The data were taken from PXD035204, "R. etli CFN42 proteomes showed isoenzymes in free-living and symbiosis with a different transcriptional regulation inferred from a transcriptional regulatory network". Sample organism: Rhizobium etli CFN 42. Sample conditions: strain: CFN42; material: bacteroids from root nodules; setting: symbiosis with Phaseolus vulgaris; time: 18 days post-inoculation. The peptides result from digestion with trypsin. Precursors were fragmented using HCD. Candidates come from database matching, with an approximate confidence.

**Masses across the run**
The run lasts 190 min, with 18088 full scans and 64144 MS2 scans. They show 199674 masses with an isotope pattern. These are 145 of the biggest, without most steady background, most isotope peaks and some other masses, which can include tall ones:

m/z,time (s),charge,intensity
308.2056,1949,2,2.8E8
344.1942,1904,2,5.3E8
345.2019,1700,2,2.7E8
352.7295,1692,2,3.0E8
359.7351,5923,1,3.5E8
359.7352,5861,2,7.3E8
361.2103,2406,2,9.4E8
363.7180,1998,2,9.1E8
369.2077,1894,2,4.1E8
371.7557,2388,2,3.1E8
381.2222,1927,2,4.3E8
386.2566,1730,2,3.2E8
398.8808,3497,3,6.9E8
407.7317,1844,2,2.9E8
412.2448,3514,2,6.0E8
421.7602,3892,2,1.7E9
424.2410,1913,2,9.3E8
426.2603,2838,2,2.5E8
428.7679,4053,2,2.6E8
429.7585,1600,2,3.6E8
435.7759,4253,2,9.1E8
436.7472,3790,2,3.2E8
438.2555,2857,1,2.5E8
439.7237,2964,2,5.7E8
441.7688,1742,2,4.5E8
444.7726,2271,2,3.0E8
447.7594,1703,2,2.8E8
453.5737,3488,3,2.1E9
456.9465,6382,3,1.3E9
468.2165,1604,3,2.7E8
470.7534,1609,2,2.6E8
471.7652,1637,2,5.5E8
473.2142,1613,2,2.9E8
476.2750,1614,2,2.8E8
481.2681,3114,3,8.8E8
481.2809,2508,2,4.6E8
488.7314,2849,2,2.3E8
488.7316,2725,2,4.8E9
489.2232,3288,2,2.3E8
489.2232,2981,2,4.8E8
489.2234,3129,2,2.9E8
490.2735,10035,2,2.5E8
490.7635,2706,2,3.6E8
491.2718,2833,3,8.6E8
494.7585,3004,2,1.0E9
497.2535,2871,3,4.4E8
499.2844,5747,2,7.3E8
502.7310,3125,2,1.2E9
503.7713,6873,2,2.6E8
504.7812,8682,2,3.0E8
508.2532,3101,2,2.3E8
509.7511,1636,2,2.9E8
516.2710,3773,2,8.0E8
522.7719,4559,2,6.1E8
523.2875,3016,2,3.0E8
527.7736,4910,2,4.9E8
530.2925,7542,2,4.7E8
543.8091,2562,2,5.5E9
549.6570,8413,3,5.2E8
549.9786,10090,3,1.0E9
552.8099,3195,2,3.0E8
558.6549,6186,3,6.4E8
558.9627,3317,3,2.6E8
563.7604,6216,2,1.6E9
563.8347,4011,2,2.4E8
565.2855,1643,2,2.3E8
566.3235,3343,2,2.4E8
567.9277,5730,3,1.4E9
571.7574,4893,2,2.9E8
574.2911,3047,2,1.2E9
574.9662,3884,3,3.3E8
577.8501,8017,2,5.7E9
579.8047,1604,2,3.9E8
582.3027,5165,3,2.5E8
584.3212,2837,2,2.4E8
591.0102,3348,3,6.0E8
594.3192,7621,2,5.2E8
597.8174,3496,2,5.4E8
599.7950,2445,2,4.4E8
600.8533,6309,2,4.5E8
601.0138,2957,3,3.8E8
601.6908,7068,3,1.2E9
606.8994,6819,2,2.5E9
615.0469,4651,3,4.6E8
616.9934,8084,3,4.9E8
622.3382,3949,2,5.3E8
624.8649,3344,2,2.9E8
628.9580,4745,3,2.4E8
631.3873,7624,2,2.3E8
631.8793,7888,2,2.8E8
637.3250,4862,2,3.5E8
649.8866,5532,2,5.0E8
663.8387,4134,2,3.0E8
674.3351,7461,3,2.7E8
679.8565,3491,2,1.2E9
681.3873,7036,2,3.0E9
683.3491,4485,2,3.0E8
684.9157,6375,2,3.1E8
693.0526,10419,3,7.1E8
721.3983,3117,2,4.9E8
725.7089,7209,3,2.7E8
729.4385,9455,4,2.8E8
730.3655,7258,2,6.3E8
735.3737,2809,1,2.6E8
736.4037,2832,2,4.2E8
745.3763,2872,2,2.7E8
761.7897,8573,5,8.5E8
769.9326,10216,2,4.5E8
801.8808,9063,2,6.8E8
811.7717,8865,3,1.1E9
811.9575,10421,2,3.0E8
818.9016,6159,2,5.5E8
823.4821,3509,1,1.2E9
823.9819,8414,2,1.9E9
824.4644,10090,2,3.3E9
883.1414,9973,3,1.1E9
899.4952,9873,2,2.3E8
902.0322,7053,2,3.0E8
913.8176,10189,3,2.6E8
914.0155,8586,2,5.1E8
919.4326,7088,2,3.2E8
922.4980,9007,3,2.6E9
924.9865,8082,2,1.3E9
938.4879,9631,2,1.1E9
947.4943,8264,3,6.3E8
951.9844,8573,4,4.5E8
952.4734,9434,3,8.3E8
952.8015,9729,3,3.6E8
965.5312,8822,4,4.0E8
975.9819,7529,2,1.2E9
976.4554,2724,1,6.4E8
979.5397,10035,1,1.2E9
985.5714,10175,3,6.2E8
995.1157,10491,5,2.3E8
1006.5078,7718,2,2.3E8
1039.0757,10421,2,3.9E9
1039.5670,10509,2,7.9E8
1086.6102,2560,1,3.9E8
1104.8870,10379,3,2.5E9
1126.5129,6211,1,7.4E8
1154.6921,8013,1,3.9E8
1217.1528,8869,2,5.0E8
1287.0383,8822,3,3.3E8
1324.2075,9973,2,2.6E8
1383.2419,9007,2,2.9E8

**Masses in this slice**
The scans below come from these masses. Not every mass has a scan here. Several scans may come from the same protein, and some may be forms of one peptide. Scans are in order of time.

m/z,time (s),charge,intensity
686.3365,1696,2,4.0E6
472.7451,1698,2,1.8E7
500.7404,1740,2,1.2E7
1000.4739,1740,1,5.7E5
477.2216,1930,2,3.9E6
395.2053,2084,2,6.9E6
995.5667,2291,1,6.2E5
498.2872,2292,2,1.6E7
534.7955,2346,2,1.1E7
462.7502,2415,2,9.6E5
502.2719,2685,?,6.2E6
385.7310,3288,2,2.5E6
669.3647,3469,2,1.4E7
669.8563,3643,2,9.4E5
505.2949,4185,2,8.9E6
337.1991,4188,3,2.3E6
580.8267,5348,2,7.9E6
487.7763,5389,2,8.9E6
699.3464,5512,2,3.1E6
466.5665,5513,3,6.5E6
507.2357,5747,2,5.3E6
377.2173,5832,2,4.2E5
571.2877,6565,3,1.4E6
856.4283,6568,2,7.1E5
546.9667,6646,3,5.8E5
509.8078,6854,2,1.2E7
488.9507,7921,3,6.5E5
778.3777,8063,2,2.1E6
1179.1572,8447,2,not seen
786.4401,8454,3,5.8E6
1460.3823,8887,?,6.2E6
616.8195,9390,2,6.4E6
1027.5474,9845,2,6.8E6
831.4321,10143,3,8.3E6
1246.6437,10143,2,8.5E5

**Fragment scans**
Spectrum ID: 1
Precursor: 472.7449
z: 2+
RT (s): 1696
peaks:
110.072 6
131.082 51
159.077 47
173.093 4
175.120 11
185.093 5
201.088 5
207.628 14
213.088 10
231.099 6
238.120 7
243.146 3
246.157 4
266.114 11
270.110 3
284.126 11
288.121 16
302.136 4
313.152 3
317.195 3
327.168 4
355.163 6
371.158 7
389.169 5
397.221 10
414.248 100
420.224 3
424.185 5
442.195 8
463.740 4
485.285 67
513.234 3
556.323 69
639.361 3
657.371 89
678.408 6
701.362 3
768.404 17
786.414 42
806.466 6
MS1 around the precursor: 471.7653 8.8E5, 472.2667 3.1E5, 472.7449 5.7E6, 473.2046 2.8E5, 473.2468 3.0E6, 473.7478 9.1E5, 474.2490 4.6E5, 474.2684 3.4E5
Annotated peaks:
* 175.120 = y1
* 246.157 = y2
* 317.195 = y3
* 414.248 = y4
* 485.285 = y5
* 243.146 = y5(2+)
* 556.323 = y6
* 657.371 = y7
* 786.414 = y8
* 159.077 = b2
* 288.121 = b3
* 389.169 = b4
* 397.221 = y4-NH3
* 639.361 = y7-H2O
* 768.404 = y8-H2O
* 420.224 = y9-H2O(2+)
* 270.110 = b3-H2O
* 371.158 = b4-H2O
* 442.195 = b5-H2O
* 513.234 = b6-H2O
* 131.082 = a2
* 463.740 = p-H2O(2+)
* 173.093 = internal TA
* 201.088 = internal AE
* 213.088 = internal ET-H2O
* 231.099 = internal ET
* 284.126 = internal AET-H2O
* 302.136 = internal AET
Suggested sequence: SAETAAPAAR
ID confidence: 99%
Source protein: Hypothetical conserved protein (RHE_CH02340, Q2K7R6)

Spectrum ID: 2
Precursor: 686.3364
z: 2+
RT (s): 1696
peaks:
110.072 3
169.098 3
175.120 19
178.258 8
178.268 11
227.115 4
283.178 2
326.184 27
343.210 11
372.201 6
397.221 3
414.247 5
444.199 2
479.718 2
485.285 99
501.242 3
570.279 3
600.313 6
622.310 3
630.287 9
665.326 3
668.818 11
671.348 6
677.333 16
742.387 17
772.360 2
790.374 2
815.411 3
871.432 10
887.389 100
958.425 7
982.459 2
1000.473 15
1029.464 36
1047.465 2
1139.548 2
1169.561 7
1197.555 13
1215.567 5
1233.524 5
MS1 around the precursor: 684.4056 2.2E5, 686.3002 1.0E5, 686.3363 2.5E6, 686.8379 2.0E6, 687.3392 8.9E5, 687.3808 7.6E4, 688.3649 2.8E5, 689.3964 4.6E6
Annotated peaks:
* 175.120 = y1
* 343.210 = y3
* 414.247 = y4
* 485.285 = y5
* 600.313 = y6
* 671.348 = y7
* 742.387 = y8
* 871.432 = y9
* 1000.473 = y10
* 622.310 = y12(2+)
* 372.201 = b4
* 501.242 = b5
* 630.287 = b6
* 772.360 = b8
* 887.389 = b9
* 444.199 = b9(2+)
* 958.425 = b10
* 479.718 = b10(2+)
* 1029.464 = b11
* 1197.555 = b13
* 326.184 = y3-NH3
* 397.221 = y4-NH3
* 982.459 = y10-H2O
* 1139.548 = y11-NH3
* 570.279 = y11-NH3(2+)
* 1169.561 = a13
* 677.333 = p-H2O(2+)
* 169.098 = internal AP
Suggested sequence: GASREEAADAAPAR
ID confidence: 99%
Source protein: Hypothetical conserved protein (RHE_CH02340, Q2K7R6)

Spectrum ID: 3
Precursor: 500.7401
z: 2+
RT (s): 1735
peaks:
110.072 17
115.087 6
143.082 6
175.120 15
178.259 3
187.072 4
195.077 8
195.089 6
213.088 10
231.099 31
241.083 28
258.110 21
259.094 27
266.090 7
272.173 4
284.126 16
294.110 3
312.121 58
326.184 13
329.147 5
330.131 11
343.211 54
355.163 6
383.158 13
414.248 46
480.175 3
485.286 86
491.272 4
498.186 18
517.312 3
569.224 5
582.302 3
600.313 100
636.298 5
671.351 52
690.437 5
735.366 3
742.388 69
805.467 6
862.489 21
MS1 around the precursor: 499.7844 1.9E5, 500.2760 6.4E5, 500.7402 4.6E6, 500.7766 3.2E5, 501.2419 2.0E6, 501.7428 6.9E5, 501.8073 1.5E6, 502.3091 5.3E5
Compared with scan 2, this peptide measures about 371.19 Da lighter. The peaks in common include that scan's y1, y3, y4, y5, y6, y7 and y8. Moved by the same mass: that scan's b6 to 259.094 (b2 here).
Annotated peaks:
* 175.120 = y1
* 343.211 = y3
* 414.248 = y4
* 485.286 = y5
* 600.313 = y6
* 671.351 = y7
* 742.388 = y8
* 259.094 = b2
* 330.131 = b3
* 326.184 = y3-NH3
* 582.302 = y6-H2O
* 241.083 = b2-H2O
* 312.121 = b3-H2O
* 383.158 = b4-H2O
* 498.186 = b5-H2O
* 569.224 = b6-H2O
* 231.099 = a2
* 115.087 = internal AA-CO
* 143.082 = internal AA
* 187.072 = internal AD
* 258.110 = internal AAD
* 329.147 = internal AADA
* 355.163 = internal DAAP
Suggested sequence: EEAADAAPAR
ID confidence: 99%
Source protein: Hypothetical conserved protein (RHE_CH02340, Q2K7R6)

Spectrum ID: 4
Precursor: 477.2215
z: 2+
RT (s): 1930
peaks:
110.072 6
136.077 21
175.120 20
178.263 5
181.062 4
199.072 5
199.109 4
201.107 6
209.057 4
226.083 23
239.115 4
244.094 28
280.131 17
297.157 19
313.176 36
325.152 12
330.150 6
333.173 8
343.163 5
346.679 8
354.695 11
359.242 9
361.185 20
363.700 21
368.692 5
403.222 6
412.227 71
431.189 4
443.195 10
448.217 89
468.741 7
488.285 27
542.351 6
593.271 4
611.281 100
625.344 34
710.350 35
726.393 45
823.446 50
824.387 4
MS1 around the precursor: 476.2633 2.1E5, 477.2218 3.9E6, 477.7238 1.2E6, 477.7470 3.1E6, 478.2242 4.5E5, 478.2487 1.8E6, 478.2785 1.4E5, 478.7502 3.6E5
Annotated peaks:
* 175.120 = y1
* 361.185 = y3
* 448.217 = y4
* 611.281 = y5
* 710.350 = y6
* 824.387 = y7
* 244.094 = b2
* 343.163 = b3
* 431.189 = y4-NH3
* 593.271 = y5-H2O
* 226.083 = b2-H2O
* 325.152 = b3-H2O
* 136.077 = imm. Y
Suggested sequence: ENVYSGER
ID confidence: 99%
Source protein: dTDP-glucose 4,6-dehydratase (rffB, Q2KA19)
Another precursor seems to contribute: MPTHEIAR, 2+, precursor 477.75. Ions: b3 330.150, y3 359.242, y4 488.285, y5 625.344, y6 726.393, y7 823.446

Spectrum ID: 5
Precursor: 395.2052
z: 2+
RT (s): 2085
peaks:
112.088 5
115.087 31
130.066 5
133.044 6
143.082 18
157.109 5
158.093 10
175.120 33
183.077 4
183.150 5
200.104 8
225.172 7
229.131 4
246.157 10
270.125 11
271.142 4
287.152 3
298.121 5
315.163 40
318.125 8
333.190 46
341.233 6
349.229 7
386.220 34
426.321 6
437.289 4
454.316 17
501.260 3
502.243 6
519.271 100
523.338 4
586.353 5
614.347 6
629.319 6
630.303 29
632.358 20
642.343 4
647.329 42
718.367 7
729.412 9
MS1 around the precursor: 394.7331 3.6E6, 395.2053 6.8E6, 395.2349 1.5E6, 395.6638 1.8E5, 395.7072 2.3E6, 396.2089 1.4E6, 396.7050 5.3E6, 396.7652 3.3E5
Annotated peaks:
* 175.120 = y1
* 246.157 = y2
* 333.190 = y3
* 519.271 = y4
* 647.329 = y5
* 718.367 = y6
* 143.082 = b2
* 271.142 = b3
* 157.109 = y1-H2O
* 158.093 = y1-NH3
* 229.131 = y2-NH3
* 501.260 = y4-H2O
* 502.243 = y4-NH3
* 629.319 = y5-H2O
* 630.303 = y5-NH3
* 315.163 = y5-H2O(2+)
* 115.087 = a2
* 200.104 = internal AQ
* 112.088 = imm. R-NH3
Suggested sequence: AAQWSAR
ID confidence: 99%
Source protein: Probable oxidoreductase protein (RHE_CH04054, Q2K2Y8)

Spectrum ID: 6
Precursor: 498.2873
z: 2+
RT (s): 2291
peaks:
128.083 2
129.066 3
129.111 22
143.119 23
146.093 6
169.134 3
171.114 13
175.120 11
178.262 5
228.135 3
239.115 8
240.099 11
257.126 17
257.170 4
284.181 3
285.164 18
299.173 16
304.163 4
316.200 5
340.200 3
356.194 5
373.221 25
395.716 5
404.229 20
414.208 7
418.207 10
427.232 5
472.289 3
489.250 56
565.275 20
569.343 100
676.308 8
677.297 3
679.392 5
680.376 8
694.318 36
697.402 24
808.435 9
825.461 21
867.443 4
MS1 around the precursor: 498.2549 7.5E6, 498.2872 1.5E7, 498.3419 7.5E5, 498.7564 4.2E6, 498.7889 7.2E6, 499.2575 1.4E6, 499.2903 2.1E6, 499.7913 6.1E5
Annotated peaks:
* 175.120 = y1
* 373.221 = y3
* 472.289 = y4
* 569.343 = y5
* 697.402 = y6
* 825.461 = y7
* 171.114 = b2
* 299.173 = b3
* 427.232 = b4
* 356.194 = y3-NH3
* 228.135 = y4-NH3(2+)
* 679.392 = y6-H2O
* 680.376 = y6-NH3
* 340.200 = y6-H2O(2+)
* 808.435 = y7-NH3
* 404.229 = y7-H2O(2+)
* 143.119 = a2
* 257.126 = internal QQ
Suggested sequence: AVQQPVPTR
ID confidence: 99%
Source protein: Hypothetical conserved protein (RHE_CH02340, Q2K7R6)

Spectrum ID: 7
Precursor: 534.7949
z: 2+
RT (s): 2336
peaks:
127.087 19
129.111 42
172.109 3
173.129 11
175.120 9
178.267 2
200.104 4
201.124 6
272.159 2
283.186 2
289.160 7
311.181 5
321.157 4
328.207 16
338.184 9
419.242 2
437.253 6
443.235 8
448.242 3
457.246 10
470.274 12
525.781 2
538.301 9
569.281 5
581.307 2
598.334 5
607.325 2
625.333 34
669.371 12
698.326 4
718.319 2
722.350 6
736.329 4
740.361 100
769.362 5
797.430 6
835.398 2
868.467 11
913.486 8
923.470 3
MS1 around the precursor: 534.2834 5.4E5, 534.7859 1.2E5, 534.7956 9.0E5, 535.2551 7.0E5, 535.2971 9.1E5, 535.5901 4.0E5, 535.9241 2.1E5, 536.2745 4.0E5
Annotated peaks:
* 175.120 = y1
* 470.274 = y4
* 598.334 = y5
* 669.371 = y6
* 868.467 = y8
* 201.124 = b2
* 272.159 = b3
* 581.307 = b6-H2O
* 173.129 = a2
Suggested sequence: SLAQAQPTPR
ID confidence: 99%
Source protein: Hypothetical conserved protein (RHE_CH02340, Q2K7R6)

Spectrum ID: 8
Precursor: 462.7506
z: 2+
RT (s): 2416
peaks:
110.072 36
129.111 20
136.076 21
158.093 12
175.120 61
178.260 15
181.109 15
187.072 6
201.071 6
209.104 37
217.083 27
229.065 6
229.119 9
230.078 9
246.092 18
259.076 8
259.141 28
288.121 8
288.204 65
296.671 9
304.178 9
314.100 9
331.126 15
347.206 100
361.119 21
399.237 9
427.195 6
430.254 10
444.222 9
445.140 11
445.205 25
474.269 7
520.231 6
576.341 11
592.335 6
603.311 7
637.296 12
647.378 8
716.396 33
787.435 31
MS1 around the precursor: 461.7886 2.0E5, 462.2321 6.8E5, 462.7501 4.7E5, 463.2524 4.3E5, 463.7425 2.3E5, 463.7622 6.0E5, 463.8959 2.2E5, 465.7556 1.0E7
Annotated peaks:
* 175.120 = y1
* 288.204 = y2
* 474.269 = y4
* 603.311 = y5
* 716.396 = y6
* 787.435 = y7
* 209.104 = b2
* 637.296 = b6
* 158.093 = y1-NH3
* 304.178 = b3-H2O
* 181.109 = a2
* 187.072 = internal AD
* 229.119 = internal DL
* 110.072 = imm. H
Suggested sequence: HALEADLR
ID confidence: 99%
Source protein: Signal-transducer protein (RHE_CH01398, Q2KAD5)

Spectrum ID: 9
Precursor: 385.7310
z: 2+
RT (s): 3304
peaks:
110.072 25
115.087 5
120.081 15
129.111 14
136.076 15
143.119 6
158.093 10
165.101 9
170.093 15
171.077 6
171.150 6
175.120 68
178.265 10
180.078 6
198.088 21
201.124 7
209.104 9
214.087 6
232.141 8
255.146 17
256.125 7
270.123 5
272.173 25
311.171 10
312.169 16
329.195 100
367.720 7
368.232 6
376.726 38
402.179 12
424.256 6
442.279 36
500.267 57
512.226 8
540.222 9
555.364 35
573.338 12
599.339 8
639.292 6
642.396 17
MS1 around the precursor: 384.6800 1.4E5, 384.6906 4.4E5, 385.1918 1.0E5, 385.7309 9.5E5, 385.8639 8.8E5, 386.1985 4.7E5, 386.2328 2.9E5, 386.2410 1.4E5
Annotated peaks:
* 175.120 = y1
* 232.141 = y2
* 329.195 = y3
* 442.279 = y4
* 555.364 = y5
* 642.396 = y6
* 158.093 = y1-NH3
* 312.169 = y3-NH3
* 198.088 = b2-H2O
* 311.171 = b3-H2O
* 424.256 = b4-H2O
* 376.726 = p-H2O(2+)
* 201.124 = internal SI
Suggested sequence: QSILPGR
ID confidence: 99%
Source protein: Probable oxidoreductase protein (RHE_CH04054, Q2K2Y8)

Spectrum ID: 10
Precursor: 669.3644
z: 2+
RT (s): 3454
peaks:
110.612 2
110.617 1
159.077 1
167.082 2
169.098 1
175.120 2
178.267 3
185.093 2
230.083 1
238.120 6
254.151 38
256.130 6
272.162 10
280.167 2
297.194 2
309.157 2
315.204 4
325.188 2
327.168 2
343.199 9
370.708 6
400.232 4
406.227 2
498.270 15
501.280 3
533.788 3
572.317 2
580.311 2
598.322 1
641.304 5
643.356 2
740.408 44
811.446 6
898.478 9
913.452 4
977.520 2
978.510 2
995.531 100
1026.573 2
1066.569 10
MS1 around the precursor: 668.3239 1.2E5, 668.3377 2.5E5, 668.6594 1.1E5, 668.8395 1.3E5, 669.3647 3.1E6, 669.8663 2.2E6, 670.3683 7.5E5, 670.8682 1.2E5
Annotated peaks:
* 175.120 = y1
* 400.232 = y3
* 501.280 = y4
* 572.317 = y5
* 643.356 = y6
* 740.408 = y7
* 370.708 = y7(2+)
* 811.446 = y8
* 406.227 = y8(2+)
* 898.478 = y9
* 995.531 = y10
* 498.270 = y10(2+)
* 1066.569 = y11
* 533.788 = y11(2+)
* 159.077 = b2
* 272.162 = b3
* 343.199 = b4
* 598.322 = b7
* 977.520 = y10-H2O
* 978.510 = y10-NH3
* 254.151 = b3-H2O
* 325.188 = b4-H2O
* 580.311 = b7-H2O
* 315.204 = a4
* 167.082 = internal PS-H2O
* 169.098 = internal AP
* 185.093 = internal PS
* 238.120 = internal APS-H2O
* 256.130 = internal APS
* 309.157 = internal TPQ-H2O
* 327.168 = internal TPQ
Suggested sequence: GTIAPSAPAATPQR
ID confidence: 99%
Source protein: Hypothetical conserved protein (RHE_CH02340, Q2K7R6)

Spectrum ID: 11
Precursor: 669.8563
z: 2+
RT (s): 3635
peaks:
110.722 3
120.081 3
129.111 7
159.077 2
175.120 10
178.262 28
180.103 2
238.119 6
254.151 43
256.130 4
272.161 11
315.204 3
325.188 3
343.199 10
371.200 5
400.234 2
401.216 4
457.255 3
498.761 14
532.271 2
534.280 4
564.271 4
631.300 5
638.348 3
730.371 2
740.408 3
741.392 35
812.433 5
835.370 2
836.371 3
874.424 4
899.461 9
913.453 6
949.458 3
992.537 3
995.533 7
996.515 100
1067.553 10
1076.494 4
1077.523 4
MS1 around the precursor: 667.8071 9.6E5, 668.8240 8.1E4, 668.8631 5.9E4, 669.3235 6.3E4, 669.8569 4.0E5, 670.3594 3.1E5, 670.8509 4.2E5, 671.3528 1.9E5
Compared with scan 10, this peptide measures about 0.98 Da heavier. The peaks in common include that scan's b2, b3, b4 and y1. Shifted by that mass, divided by the ion's charge: scan 10's y3 to 401.216, y7 to 741.392, y7(2+) to 371.200, y8 to 812.433, y9 to 899.461.
Annotated peaks:
* 175.120 = y1
* 401.216 = y3
* 741.392 = y7
* 371.200 = y7(2+)
* 812.433 = y8
* 899.461 = y9
* 996.515 = y10
* 498.761 = y10(2+)
* 1067.553 = y11
* 534.280 = y11(2+)
* 159.077 = b2
* 272.161 = b3
* 343.199 = b4
* 254.151 = b3-H2O
* 325.188 = b4-H2O
* 315.204 = a4
* 238.119 = internal APS-H2O
* 256.130 = internal APS
Suggested sequence: GTIAPSAPAATPQ(deam)R
ID confidence: 95%
Source protein: Hypothetical conserved protein (RHE_CH02340, Q2K7R6)

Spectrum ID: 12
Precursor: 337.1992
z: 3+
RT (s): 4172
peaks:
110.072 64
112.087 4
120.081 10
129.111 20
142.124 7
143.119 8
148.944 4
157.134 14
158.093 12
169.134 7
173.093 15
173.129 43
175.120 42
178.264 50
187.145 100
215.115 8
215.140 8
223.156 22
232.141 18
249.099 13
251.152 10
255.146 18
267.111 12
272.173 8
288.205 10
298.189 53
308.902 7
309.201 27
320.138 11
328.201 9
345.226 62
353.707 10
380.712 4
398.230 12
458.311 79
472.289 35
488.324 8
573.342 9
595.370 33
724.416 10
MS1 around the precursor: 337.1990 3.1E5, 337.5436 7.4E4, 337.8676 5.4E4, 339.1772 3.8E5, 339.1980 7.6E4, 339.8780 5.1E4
Annotated peaks:
* 175.120 = y1
* 232.141 = y2
* 345.226 = y3
* 458.311 = y4
* 595.370 = y5
* 298.189 = y5(2+)
* 724.416 = y6
* 398.230 = y7(2+)
* 215.140 = b2
* 158.093 = y1-NH3
* 215.115 = y2-NH3
* 328.201 = y3-NH3
* 353.707 = y6-H2O(2+)
* 187.145 = a2
* 223.156 = internal HI-CO
* 249.099 = internal EH-H2O
* 251.152 = internal HI
* 267.111 = internal EH
* 110.072 = imm. H
* 112.087 = imm. R-NH3
Suggested sequence: TLAEHILGR
ID confidence: 99%
Source protein: Probable oxidoreductase protein (RHE_CH04054, Q2K2Y8)

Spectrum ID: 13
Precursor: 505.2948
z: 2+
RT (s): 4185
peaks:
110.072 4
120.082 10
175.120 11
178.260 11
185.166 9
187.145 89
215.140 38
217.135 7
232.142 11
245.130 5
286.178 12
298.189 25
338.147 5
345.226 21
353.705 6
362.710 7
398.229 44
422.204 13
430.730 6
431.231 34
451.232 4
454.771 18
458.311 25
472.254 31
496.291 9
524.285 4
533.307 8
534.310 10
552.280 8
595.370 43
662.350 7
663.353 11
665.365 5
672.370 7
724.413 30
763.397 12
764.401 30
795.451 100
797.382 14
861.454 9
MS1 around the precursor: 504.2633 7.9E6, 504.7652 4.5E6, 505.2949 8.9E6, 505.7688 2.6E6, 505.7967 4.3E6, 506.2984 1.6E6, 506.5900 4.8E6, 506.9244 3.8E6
Same neutral mass as scan 12, in a different charge state and at about the same time. Recurring here: scan 12's y1, y2, y3, y4, y5, y5(2+), y6 and y7(2+).
Annotated peaks:
* 175.120 = y1
* 232.142 = y2
* 345.226 = y3
* 458.311 = y4
* 595.370 = y5
* 298.189 = y5(2+)
* 724.413 = y6
* 362.710 = y6(2+)
* 795.451 = y7
* 398.229 = y7(2+)
* 454.771 = y8(2+)
* 215.140 = b2
* 286.178 = b3
* 552.280 = b5
* 665.365 = b6
* 353.705 = y6-H2O(2+)
* 187.145 = a2
* 524.285 = a5
* 496.291 = p-H2O(2+)
* 338.147 = internal AEH
* 451.232 = internal LAEH
* 110.072 = imm. H
Suggested sequence: TLAEHILGR
ID confidence: 99%
Source protein: Probable oxidoreductase protein (RHE_CH04054, Q2K2Y8)

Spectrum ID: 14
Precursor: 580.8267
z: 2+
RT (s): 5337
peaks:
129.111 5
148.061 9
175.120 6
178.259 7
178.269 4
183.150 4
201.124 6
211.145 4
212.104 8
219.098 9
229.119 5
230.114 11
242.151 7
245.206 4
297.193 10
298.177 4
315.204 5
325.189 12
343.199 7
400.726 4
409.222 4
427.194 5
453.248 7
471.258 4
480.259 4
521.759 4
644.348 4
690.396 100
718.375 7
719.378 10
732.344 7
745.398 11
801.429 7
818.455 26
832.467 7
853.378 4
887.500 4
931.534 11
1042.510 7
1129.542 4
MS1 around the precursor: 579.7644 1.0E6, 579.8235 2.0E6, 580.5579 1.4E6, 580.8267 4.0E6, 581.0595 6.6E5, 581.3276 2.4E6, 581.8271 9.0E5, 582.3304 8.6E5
Annotated peaks:
* 175.120 = y1
* 409.222 = y3
* 480.259 = y4
* 690.396 = y6
* 818.455 = y7
* 931.534 = y8
* 230.114 = b3
* 343.199 = b4
* 471.258 = b5
* 801.429 = y7-NH3
* 212.104 = b3-H2O
* 325.189 = b4-H2O
* 453.248 = b5-H2O
* 315.204 = a4
* 183.150 = internal PL-CO
* 211.145 = internal PL
* 242.151 = internal LQ
Suggested sequence: AGTLQPLAYAR
ID confidence: 99%
Source protein: Probable oxidoreductase protein (RHE_CH04054, Q2K2Y8)

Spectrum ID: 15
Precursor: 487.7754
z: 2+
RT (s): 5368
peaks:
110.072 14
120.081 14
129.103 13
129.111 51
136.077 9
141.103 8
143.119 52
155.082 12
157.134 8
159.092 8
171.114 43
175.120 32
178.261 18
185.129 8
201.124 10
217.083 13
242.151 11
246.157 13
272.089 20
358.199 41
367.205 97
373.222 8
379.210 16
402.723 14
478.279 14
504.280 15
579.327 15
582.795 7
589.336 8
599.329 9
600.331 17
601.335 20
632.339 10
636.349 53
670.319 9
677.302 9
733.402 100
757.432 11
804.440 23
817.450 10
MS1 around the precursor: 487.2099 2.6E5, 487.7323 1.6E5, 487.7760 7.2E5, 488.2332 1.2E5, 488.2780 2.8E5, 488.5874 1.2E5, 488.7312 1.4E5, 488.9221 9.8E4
Annotated peaks:
* 175.120 = y1
* 379.210 = y3
* 478.279 = y4
* 579.327 = y5
* 636.349 = y6
* 733.402 = y7
* 367.205 = y7(2+)
* 804.440 = y8
* 402.723 = y8(2+)
* 171.114 = b2
* 242.151 = b3
* 358.199 = y7-H2O(2+)
* 143.119 = a2
* 155.082 = internal PG
* 157.134 = internal IA-CO
* 185.129 = internal IA
* 201.124 = internal TV
* 120.081 = imm. F
Suggested sequence: GIAPGTVFGR
ID confidence: 99%
Source protein: Probable oxidoreductase protein (RHE_CH04054, Q2K2Y8)

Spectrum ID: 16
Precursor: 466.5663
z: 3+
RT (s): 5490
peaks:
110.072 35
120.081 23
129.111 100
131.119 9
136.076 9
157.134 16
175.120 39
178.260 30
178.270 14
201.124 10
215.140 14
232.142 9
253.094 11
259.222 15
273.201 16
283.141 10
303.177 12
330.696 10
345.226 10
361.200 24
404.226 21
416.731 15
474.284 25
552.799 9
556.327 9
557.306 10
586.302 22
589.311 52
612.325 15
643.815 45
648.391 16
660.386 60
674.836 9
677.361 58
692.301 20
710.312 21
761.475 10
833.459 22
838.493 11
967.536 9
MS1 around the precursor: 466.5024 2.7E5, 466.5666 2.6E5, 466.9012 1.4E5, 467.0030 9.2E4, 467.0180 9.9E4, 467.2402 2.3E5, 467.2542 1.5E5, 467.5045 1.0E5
Annotated peaks:
* 175.120 = y1
* 361.200 = y2
* 474.284 = y3
* 589.311 = y4
* 710.312 = b7
* 692.301 = b7-H2O
* 157.134 = a2
* 110.072 = imm. H
Suggested sequence: AIDHDASVDLWR
ID confidence: 90%
Source protein: Hypothetical conserved protein (RHE_CH02340, Q2K7R6)

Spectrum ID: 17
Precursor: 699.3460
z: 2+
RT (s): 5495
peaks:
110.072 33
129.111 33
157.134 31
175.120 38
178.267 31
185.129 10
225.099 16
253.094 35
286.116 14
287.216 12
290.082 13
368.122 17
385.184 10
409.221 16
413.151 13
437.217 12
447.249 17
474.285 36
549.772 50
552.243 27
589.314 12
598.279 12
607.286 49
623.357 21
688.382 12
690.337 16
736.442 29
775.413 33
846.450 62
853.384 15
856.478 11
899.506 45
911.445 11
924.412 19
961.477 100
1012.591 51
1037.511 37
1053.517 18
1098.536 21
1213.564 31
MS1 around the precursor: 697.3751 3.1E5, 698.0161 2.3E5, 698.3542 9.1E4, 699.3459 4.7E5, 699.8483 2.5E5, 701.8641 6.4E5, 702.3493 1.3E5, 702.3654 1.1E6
Same neutral mass as scan 16, in a different charge state and at about the same time. Shared peaks include scan 16's y1, y3 and y4.
Annotated peaks:
* 175.120 = y1
* 474.285 = y3
* 589.314 = y4
* 688.382 = y5
* 775.413 = y6
* 846.450 = y7
* 961.477 = y8
* 1098.536 = y9
* 549.772 = y9(2+)
* 1213.564 = y10
* 607.286 = y10(2+)
* 185.129 = b2
* 437.217 = b4
* 552.243 = b5
* 924.412 = b9
* 598.279 = y10-H2O(2+)
* 157.134 = a2
* 409.221 = a4
* 690.337 = p-H2O(2+)
* 225.099 = internal DH-CO
* 253.094 = internal DH
* 368.122 = internal DHD
* 110.072 = imm. H
Suggested sequence: AIDHDASVDLWR
ID confidence: 99%
Source protein: Hypothetical conserved protein (RHE_CH02340, Q2K7R6)

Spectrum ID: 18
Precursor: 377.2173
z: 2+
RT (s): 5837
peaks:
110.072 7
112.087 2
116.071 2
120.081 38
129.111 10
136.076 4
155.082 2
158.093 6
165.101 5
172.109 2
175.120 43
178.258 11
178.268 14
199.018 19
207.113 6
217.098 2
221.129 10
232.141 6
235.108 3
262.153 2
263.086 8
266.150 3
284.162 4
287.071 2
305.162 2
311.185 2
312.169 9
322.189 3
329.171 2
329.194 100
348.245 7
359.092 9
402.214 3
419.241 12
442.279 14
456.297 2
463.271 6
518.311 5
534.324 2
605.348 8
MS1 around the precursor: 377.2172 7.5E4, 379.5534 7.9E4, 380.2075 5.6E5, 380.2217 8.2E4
Compared with scan 9, the neutral mass is about 17.03 Da lighter. The peaks in common include scan 9's y1, y2, y3 and y4.
Annotated peaks:
* 175.120 = y1
* 232.141 = y2
* 329.194 = y3
* 442.279 = y4
* 158.093 = y1-NH3
* 311.185 = y3-H2O
* 312.169 = y3-NH3
* 284.162 = a3
* 155.082 = internal PG
* 112.087 = imm. R-NH3
Suggested sequence: (pyro)-QSILPGR
ID confidence: 90%
Source protein: Probable oxidoreductase protein (RHE_CH04054, Q2K2Y8)

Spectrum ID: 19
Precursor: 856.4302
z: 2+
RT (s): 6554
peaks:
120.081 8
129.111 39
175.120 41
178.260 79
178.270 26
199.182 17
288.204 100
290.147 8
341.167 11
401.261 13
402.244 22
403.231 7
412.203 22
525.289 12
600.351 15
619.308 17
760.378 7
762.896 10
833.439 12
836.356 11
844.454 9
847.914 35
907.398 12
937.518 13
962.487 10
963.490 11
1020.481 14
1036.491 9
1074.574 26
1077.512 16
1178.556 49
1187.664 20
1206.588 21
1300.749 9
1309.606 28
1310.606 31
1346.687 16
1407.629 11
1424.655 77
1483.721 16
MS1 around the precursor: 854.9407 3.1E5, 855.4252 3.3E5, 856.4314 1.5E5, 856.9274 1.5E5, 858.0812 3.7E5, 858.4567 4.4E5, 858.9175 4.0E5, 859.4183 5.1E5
Annotated peaks:
* 175.120 = y1
* 288.204 = y2
* 403.231 = y3
* 1424.655 = b13
* 1407.629 = b13-NH3
* 847.914 = p-NH3(2+)
Suggested sequence: RTGSEAYAC(cam)SLLDLR
ID confidence: 60%
Source protein: Probable oxidoreductase protein (RHE_CH04054, Q2K2Y8), if the peptide is right

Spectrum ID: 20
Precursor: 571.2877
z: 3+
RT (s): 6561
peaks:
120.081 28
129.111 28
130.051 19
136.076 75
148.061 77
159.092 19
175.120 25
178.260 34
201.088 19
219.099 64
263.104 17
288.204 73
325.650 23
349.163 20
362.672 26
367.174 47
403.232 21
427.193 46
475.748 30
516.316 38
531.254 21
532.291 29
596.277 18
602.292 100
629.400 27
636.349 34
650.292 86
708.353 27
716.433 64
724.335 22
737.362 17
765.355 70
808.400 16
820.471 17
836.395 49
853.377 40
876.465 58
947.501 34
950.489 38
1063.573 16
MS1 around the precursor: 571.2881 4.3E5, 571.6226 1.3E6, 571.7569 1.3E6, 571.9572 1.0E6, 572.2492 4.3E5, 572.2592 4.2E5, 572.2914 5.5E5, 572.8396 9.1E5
Annotated peaks:
* 175.120 = y1
* 288.204 = y2
* 403.232 = y3
* 516.316 = y4
* 629.400 = y5
* 716.433 = y6
* 876.465 = y7
* 947.501 = y8
* 531.254 = b5
* 602.292 = b6
* 765.355 = b7
* 836.395 = b8
* 737.362 = a7
* 808.400 = a8
* 201.088 = internal EA
* 136.076 = imm. Y
Suggested sequence: RTGSEAYAC(cam)SLLDLR
ID confidence: 99%
Source protein: Probable oxidoreductase protein (RHE_CH04054, Q2K2Y8)
Another precursor seems to contribute: GRPPIDWQLPADPHGG, 3+, precursor 571.62. Ions: y4 367.174, b6 636.349, y7 650.292, b8 950.489, b9 1063.573

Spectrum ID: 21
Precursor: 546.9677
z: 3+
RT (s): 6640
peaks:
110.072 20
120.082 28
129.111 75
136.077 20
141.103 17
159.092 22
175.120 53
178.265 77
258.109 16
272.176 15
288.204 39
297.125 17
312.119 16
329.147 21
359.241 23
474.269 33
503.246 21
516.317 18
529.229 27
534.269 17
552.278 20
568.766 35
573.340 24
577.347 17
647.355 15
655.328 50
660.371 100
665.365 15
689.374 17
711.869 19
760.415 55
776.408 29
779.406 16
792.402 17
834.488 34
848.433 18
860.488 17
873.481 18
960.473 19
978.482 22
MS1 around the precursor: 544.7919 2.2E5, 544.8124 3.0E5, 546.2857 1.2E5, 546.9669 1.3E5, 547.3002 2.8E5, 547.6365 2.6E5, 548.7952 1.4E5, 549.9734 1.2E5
Annotated peaks:
* 175.120 = y1
* 359.241 = y3
* 474.269 = y4
* 573.340 = y5
* 660.371 = y6
* 860.488 = y8
* 552.278 = b5
* 665.365 = b6
* 779.406 = b7
* 534.269 = b5-H2O
* 647.355 = b6-H2O
* 848.433 = b8-H2O
* 110.072 = imm. H
Suggested sequence: HVVESLNSLSVDIAR
ID confidence: 99%
Source protein: Hypothetical conserved protein (RHE_CH02340, Q2K7R6)

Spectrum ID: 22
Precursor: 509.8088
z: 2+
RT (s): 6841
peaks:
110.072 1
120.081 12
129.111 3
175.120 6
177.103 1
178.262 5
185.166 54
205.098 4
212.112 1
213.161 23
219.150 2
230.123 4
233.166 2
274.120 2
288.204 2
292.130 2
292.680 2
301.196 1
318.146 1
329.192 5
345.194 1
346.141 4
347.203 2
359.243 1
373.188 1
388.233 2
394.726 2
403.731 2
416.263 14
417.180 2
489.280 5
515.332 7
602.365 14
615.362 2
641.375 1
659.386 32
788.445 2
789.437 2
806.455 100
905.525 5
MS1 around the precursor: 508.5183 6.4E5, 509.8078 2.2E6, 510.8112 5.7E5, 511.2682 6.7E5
Annotated peaks:
* 175.120 = y1
* 288.204 = y2
* 359.243 = y3
* 416.263 = y4
* 515.332 = y5
* 602.365 = y6
* 659.386 = y7
* 806.455 = y8
* 403.731 = y8(2+)
* 905.525 = y9
* 213.161 = b2
* 292.680 = y6-H2O(2+)
* 641.375 = y7-H2O
* 788.445 = y8-H2O
* 394.726 = y8-H2O(2+)
* 185.166 = a2
* 177.103 = internal FG-CO
* 205.098 = internal FG
* 274.120 = internal FGS-H2O
* 292.130 = internal FGS
* 120.081 = imm. F
Suggested sequence: LVFGSVGALR
ID confidence: 99%
Source protein: Probable oxidoreductase protein (RHE_CH04054, Q2K2Y8)

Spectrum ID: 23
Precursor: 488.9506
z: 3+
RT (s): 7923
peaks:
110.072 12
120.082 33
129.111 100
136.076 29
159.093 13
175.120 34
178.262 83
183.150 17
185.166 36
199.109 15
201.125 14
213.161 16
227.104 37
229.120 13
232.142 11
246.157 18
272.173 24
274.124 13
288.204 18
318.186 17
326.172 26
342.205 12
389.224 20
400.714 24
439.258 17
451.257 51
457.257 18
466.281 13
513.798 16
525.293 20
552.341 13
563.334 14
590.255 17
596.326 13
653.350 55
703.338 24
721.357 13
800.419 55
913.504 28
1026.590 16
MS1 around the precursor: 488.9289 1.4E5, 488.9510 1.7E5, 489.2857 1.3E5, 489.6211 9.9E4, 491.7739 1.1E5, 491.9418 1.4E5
Annotated peaks:
* 175.120 = y1
* 232.142 = y2
* 525.293 = y5
* 596.326 = y6
* 653.350 = y7
* 800.419 = y8
* 400.714 = y8(2+)
* 913.504 = y9
* 457.257 = y9(2+)
* 1026.590 = y10
* 513.798 = y10(2+)
* 563.334 = y11(2+)
* 451.257 = y13(3+)
* 439.258 = b4
* 552.341 = b5
* 183.150 = a2
* 326.172 = internal PEV
* 342.205 = internal EVL
* 110.072 = imm. H
* 120.082 = imm. F
Suggested sequence: LPEVLLFGAGHVGR
ID confidence: 99%
Source protein: Xanthine dehydrogenase protein (xdhC, Q2K5J4)

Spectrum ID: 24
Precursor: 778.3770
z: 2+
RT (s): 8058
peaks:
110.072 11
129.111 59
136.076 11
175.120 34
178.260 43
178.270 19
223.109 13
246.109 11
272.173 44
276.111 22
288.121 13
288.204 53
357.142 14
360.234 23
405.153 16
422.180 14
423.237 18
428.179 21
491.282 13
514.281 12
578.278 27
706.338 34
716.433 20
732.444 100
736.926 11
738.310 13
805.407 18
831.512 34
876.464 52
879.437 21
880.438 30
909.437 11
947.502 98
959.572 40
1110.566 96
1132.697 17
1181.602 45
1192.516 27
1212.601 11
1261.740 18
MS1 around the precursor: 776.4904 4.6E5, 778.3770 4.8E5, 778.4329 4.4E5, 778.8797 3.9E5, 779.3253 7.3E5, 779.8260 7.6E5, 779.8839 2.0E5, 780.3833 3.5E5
Against scan 20, the neutral mass is about 156.10 Da lighter. Recurring here: that scan's y1, y2, y6, y7 and y8.
Annotated peaks:
* 175.120 = y1
* 288.204 = y2
* 716.433 = y6
* 876.464 = y7
* 947.502 = y8
* 1110.566 = y9
* 1181.602 = y10
* 246.109 = b3
* 357.142 = b4-H2O
* 428.179 = b5-H2O
* 288.121 = internal SEA
* 136.076 = imm. Y
Suggested sequence: TGSEAYAC(cam)SLLDLR
ID confidence: 99%
Source protein: Probable oxidoreductase protein (RHE_CH04054, Q2K2Y8)

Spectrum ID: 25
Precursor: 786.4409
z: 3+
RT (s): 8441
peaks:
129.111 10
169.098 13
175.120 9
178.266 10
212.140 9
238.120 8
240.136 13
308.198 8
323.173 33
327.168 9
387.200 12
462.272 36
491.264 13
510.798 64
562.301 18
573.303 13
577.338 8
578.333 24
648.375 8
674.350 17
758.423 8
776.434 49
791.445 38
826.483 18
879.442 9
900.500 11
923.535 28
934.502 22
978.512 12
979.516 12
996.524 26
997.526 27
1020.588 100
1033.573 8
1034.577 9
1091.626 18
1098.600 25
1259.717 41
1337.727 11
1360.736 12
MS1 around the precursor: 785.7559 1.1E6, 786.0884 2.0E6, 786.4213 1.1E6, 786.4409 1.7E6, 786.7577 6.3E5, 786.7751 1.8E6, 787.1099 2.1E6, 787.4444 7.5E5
Annotated peaks:
* 175.120 = y1
* 826.483 = y8
* 923.535 = y9
* 462.272 = y9(2+)
* 1020.588 = y10
* 510.798 = y10(2+)
* 1091.626 = y11
* 1259.717 = y13
* 791.445 = y16(2+)
* 577.338 = b6
* 648.375 = b7
* 776.434 = b8
* 1098.600 = b11
* 1337.727 = b14
* 758.423 = b8-H2O
* 169.098 = internal PA
* 240.136 = internal PAA
* 308.198 = internal PPI
* 323.173 = internal QPP
* 491.264 = internal PPQPA
* 562.301 = internal PPQPAA
* 578.333 = internal PPIAAQ
Suggested sequence: PTPPIAAQPPQPAAPPPIEAAGLR
ID confidence: 90%
Source protein: Hypothetical conserved protein (RHE_CH02340, Q2K7R6)

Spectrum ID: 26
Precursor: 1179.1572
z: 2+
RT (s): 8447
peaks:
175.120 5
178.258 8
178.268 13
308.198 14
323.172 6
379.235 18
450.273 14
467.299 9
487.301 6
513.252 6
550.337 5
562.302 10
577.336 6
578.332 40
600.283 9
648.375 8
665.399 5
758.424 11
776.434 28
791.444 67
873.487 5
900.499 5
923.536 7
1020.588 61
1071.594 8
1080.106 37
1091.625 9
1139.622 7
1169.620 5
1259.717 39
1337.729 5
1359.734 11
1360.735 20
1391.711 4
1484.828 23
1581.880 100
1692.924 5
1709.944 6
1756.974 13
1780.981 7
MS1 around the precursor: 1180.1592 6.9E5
Same neutral mass as scan 25, at another charge and at about the same time. The peaks in common include scan 25's b8, b14, y1, y9, y10, y11, y13 and y16(2+).
Annotated peaks:
* 175.120 = y1
* 487.301 = y5
* 923.536 = y9
* 1020.588 = y10
* 1091.625 = y11
* 1259.717 = y13
* 1484.828 = y15
* 1581.880 = y16
* 791.444 = y16(2+)
* 1709.944 = y17
* 1780.981 = y18
* 1080.106 = y22(2+)
* 577.336 = b6
* 648.375 = b7
* 776.434 = b8
* 873.487 = b9
* 1337.729 = b14
* 1692.924 = y17-NH3
* 1071.594 = y22-NH3(2+)
* 758.424 = b8-H2O
* 308.198 = internal PPI
* 323.172 = internal QPP
* 379.235 = internal PPIA
* 450.273 = internal PPIAA
* 562.302 = internal PPQPAA
* 578.332 = internal PPIAAQ
Suggested sequence: PTPPIAAQPPQPAAPPPIEAAGLR
ID confidence: 90%
Source protein: Hypothetical conserved protein (RHE_CH02340, Q2K7R6)

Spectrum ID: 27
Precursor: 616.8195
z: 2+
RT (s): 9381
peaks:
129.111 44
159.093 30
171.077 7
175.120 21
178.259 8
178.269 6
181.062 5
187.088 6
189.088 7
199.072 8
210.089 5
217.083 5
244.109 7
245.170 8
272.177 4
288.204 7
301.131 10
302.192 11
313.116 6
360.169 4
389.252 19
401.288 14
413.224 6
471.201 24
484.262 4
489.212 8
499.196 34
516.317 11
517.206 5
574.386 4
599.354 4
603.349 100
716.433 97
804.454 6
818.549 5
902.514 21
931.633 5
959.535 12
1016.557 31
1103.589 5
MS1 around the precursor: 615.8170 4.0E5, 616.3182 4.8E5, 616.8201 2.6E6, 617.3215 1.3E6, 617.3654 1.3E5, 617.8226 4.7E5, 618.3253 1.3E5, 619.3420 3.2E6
Annotated peaks:
* 175.120 = y1
* 288.204 = y2
* 401.288 = y3
* 516.317 = y4
* 603.349 = y5
* 716.433 = y6
* 902.514 = y7
* 959.535 = y8
* 1016.557 = y9
* 1103.589 = y10
* 217.083 = b2
* 517.206 = b5
* 199.072 = b2-H2O
* 313.116 = b4-H2O
* 499.196 = b5-H2O
* 189.088 = a2
* 489.212 = a5
* 244.109 = internal GW
* 301.131 = internal GGW
* 159.093 = imm. W
Suggested sequence: ESGGWISDLLR
ID confidence: 99%
Source protein: Hypothetical conserved protein (RHE_CH02340, Q2K7R6)

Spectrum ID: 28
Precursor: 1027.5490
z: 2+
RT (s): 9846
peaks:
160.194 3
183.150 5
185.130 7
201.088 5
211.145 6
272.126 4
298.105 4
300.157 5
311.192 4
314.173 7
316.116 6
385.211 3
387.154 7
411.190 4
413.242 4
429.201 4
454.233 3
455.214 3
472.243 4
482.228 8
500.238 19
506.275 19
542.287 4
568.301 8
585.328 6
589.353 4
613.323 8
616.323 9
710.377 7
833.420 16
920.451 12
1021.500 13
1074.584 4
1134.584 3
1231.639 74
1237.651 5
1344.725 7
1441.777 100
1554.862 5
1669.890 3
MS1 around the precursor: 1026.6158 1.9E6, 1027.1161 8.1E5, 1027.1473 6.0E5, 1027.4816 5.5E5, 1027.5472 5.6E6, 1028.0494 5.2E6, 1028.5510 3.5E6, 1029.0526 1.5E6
Annotated peaks:
* 506.275 = y4
* 833.420 = y7
* 920.451 = y8
* 1021.500 = y9
* 1134.584 = y10
* 1231.639 = y11
* 616.323 = y11(2+)
* 1344.725 = y12
* 1441.777 = y13
* 1554.862 = y14
* 1669.890 = y15
* 185.130 = b2
* 314.173 = b3
* 385.211 = b4
* 500.238 = b5
* 613.323 = b6
* 710.377 = b7
* 482.228 = b5-H2O
* 472.243 = a5
* 585.328 = a6
* 183.150 = internal LP-CO
* 201.088 = internal AE
* 211.145 = internal LP
* 272.126 = internal AEA
* 298.105 = internal EAD-H2O
* 300.157 = internal ADL
* 316.116 = internal EAD
* 387.154 = internal AEAD
* 429.201 = internal EADL
Suggested sequence: LAEADLPLPLTSPTEPSFR
ID confidence: 99%
Source protein: Probable oxidoreductase protein (RHE_CH04054, Q2K2Y8)

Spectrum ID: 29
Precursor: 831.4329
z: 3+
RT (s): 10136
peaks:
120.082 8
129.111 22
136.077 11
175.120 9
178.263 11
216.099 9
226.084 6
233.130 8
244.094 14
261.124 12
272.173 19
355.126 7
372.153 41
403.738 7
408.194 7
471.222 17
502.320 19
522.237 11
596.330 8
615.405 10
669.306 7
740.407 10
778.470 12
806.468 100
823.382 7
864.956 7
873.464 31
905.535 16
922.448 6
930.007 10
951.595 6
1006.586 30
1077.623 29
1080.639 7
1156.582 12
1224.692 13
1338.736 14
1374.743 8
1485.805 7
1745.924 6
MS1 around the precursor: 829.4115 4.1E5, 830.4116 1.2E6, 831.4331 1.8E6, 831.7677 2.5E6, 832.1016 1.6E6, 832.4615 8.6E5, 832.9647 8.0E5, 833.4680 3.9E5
Annotated peaks:
* 175.120 = y1
* 596.330 = y5
* 806.468 = y7
* 403.738 = y7(2+)
* 905.535 = y8
* 1006.586 = y9
* 1077.623 = y10
* 1224.692 = y11
* 1338.736 = y12
* 1485.805 = y13
* 1745.924 = y15
* 873.464 = y15(2+)
* 930.007 = y16(2+)
* 244.094 = b2
* 372.153 = b3
* 471.222 = b4
* 864.956 = y15-NH3(2+)
* 226.084 = b2-H2O
* 355.126 = b3-NH3
* 216.099 = a2
* 233.130 = internal PY-CO
* 261.124 = internal PY
* 408.194 = internal PYF
* 522.237 = internal PYFN
* 669.306 = internal PYFNF
* 120.082 = imm. F
* 136.077 = imm. Y
Suggested sequence: NEQVYLPYFNFATVPLGHNLR
ID confidence: 99%
Source protein: Probable oxidoreductase protein (RHE_CH04054, Q2K2Y8)

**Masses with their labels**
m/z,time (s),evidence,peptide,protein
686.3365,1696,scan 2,GASREEAADAAPAR,Hypothetical conserved protein (Q2K7R6)
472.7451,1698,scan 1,SAETAAPAAR,Hypothetical conserved protein (Q2K7R6)
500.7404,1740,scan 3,EEAADAAPAR,Hypothetical conserved protein (Q2K7R6)
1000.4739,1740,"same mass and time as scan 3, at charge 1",EEAADAAPAR,Hypothetical conserved protein (Q2K7R6)
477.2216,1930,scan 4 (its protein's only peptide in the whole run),ENVYSGER,rffB (rests on one peptide)
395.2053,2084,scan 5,AAQWSAR,Probable oxidoreductase protein (Q2K2Y8)
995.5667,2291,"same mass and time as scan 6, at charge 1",AVQQPVPTR,Hypothetical conserved protein (Q2K7R6)
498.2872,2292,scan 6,AVQQPVPTR,Hypothetical conserved protein (Q2K7R6)
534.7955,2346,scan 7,SLAQAQPTPR,Hypothetical conserved protein (Q2K7R6)
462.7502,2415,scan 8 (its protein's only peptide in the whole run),HALEADLR,Signal-transducer protein (Q2KAD5) (rests on one peptide)
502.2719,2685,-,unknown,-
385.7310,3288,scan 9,QSILPGR,Probable oxidoreductase protein (Q2K2Y8)
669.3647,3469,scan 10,GTIAPSAPAATPQR,Hypothetical conserved protein (Q2K7R6)
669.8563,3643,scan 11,GTIAPSAPAATPQ(deam)R,Hypothetical conserved protein (Q2K7R6)
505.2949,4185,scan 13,TLAEHILGR,Probable oxidoreductase protein (Q2K2Y8)
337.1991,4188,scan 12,TLAEHILGR,Probable oxidoreductase protein (Q2K2Y8)
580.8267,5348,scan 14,AGTLQPLAYAR,Probable oxidoreductase protein (Q2K2Y8)
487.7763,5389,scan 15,GIAPGTVFGR,Probable oxidoreductase protein (Q2K2Y8)
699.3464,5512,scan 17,AIDHDASVDLWR,Hypothetical conserved protein (Q2K7R6)
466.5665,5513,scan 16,AIDHDASVDLWR,Hypothetical conserved protein (Q2K7R6)
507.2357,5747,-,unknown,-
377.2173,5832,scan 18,(pyro)-QSILPGR,Probable oxidoreductase protein (Q2K2Y8)
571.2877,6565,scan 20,RTGSEAYAC(cam)SLLDLR,Probable oxidoreductase protein (Q2K2Y8)
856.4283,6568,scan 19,RTGSEAYAC(cam)SLLDLR (uncertain),"Probable oxidoreductase protein (Q2K2Y8), if the peptide is right"
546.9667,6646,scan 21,HVVESLNSLSVDIAR,Hypothetical conserved protein (Q2K7R6)
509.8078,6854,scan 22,LVFGSVGALR,Probable oxidoreductase protein (Q2K2Y8)
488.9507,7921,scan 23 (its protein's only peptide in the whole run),LPEVLLFGAGHVGR,xdhC (rests on one peptide)
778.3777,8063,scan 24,TGSEAYAC(cam)SLLDLR,Probable oxidoreductase protein (Q2K2Y8)
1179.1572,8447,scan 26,PTPPIAAQPPQPAAPPPIEAAGLR,Hypothetical conserved protein (Q2K7R6)
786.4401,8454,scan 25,PTPPIAAQPPQPAAPPPIEAAGLR,Hypothetical conserved protein (Q2K7R6)
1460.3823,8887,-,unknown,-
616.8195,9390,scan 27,ESGGWISDLLR,Hypothetical conserved protein (Q2K7R6)
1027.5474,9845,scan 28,LAEADLPLPLTSPTEPSFR,Probable oxidoreductase protein (Q2K2Y8)
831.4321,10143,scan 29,NEQVYLPYFNFATVPLGHNLR,Probable oxidoreductase protein (Q2K2Y8)
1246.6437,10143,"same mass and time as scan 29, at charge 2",NEQVYLPYFNFATVPLGHNLR,Probable oxidoreductase protein (Q2K2Y8)

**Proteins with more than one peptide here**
- Scans 1, 2, 3, 6, 7, 10, 11, 16, 17, 21, 25, 26 and 27: 10 peptides of Hypothetical conserved protein (RHE_CH02340, Q2K7R6). These scans cover residues 2097-2153, 2164-2188, 2193-2202 and 2211-2237 of its 2324 residues.
- Scans 5, 9, 12, 13, 14, 15, 18, 20, 22, 24, 28 and 29: 10 peptides of Probable oxidoreductase protein (RHE_CH04054, Q2K2Y8). These scans cover residues 144-150, 165-190, 250-277, 298-307 and 369-406 of its 427 residues. Scan 19 may belong here too.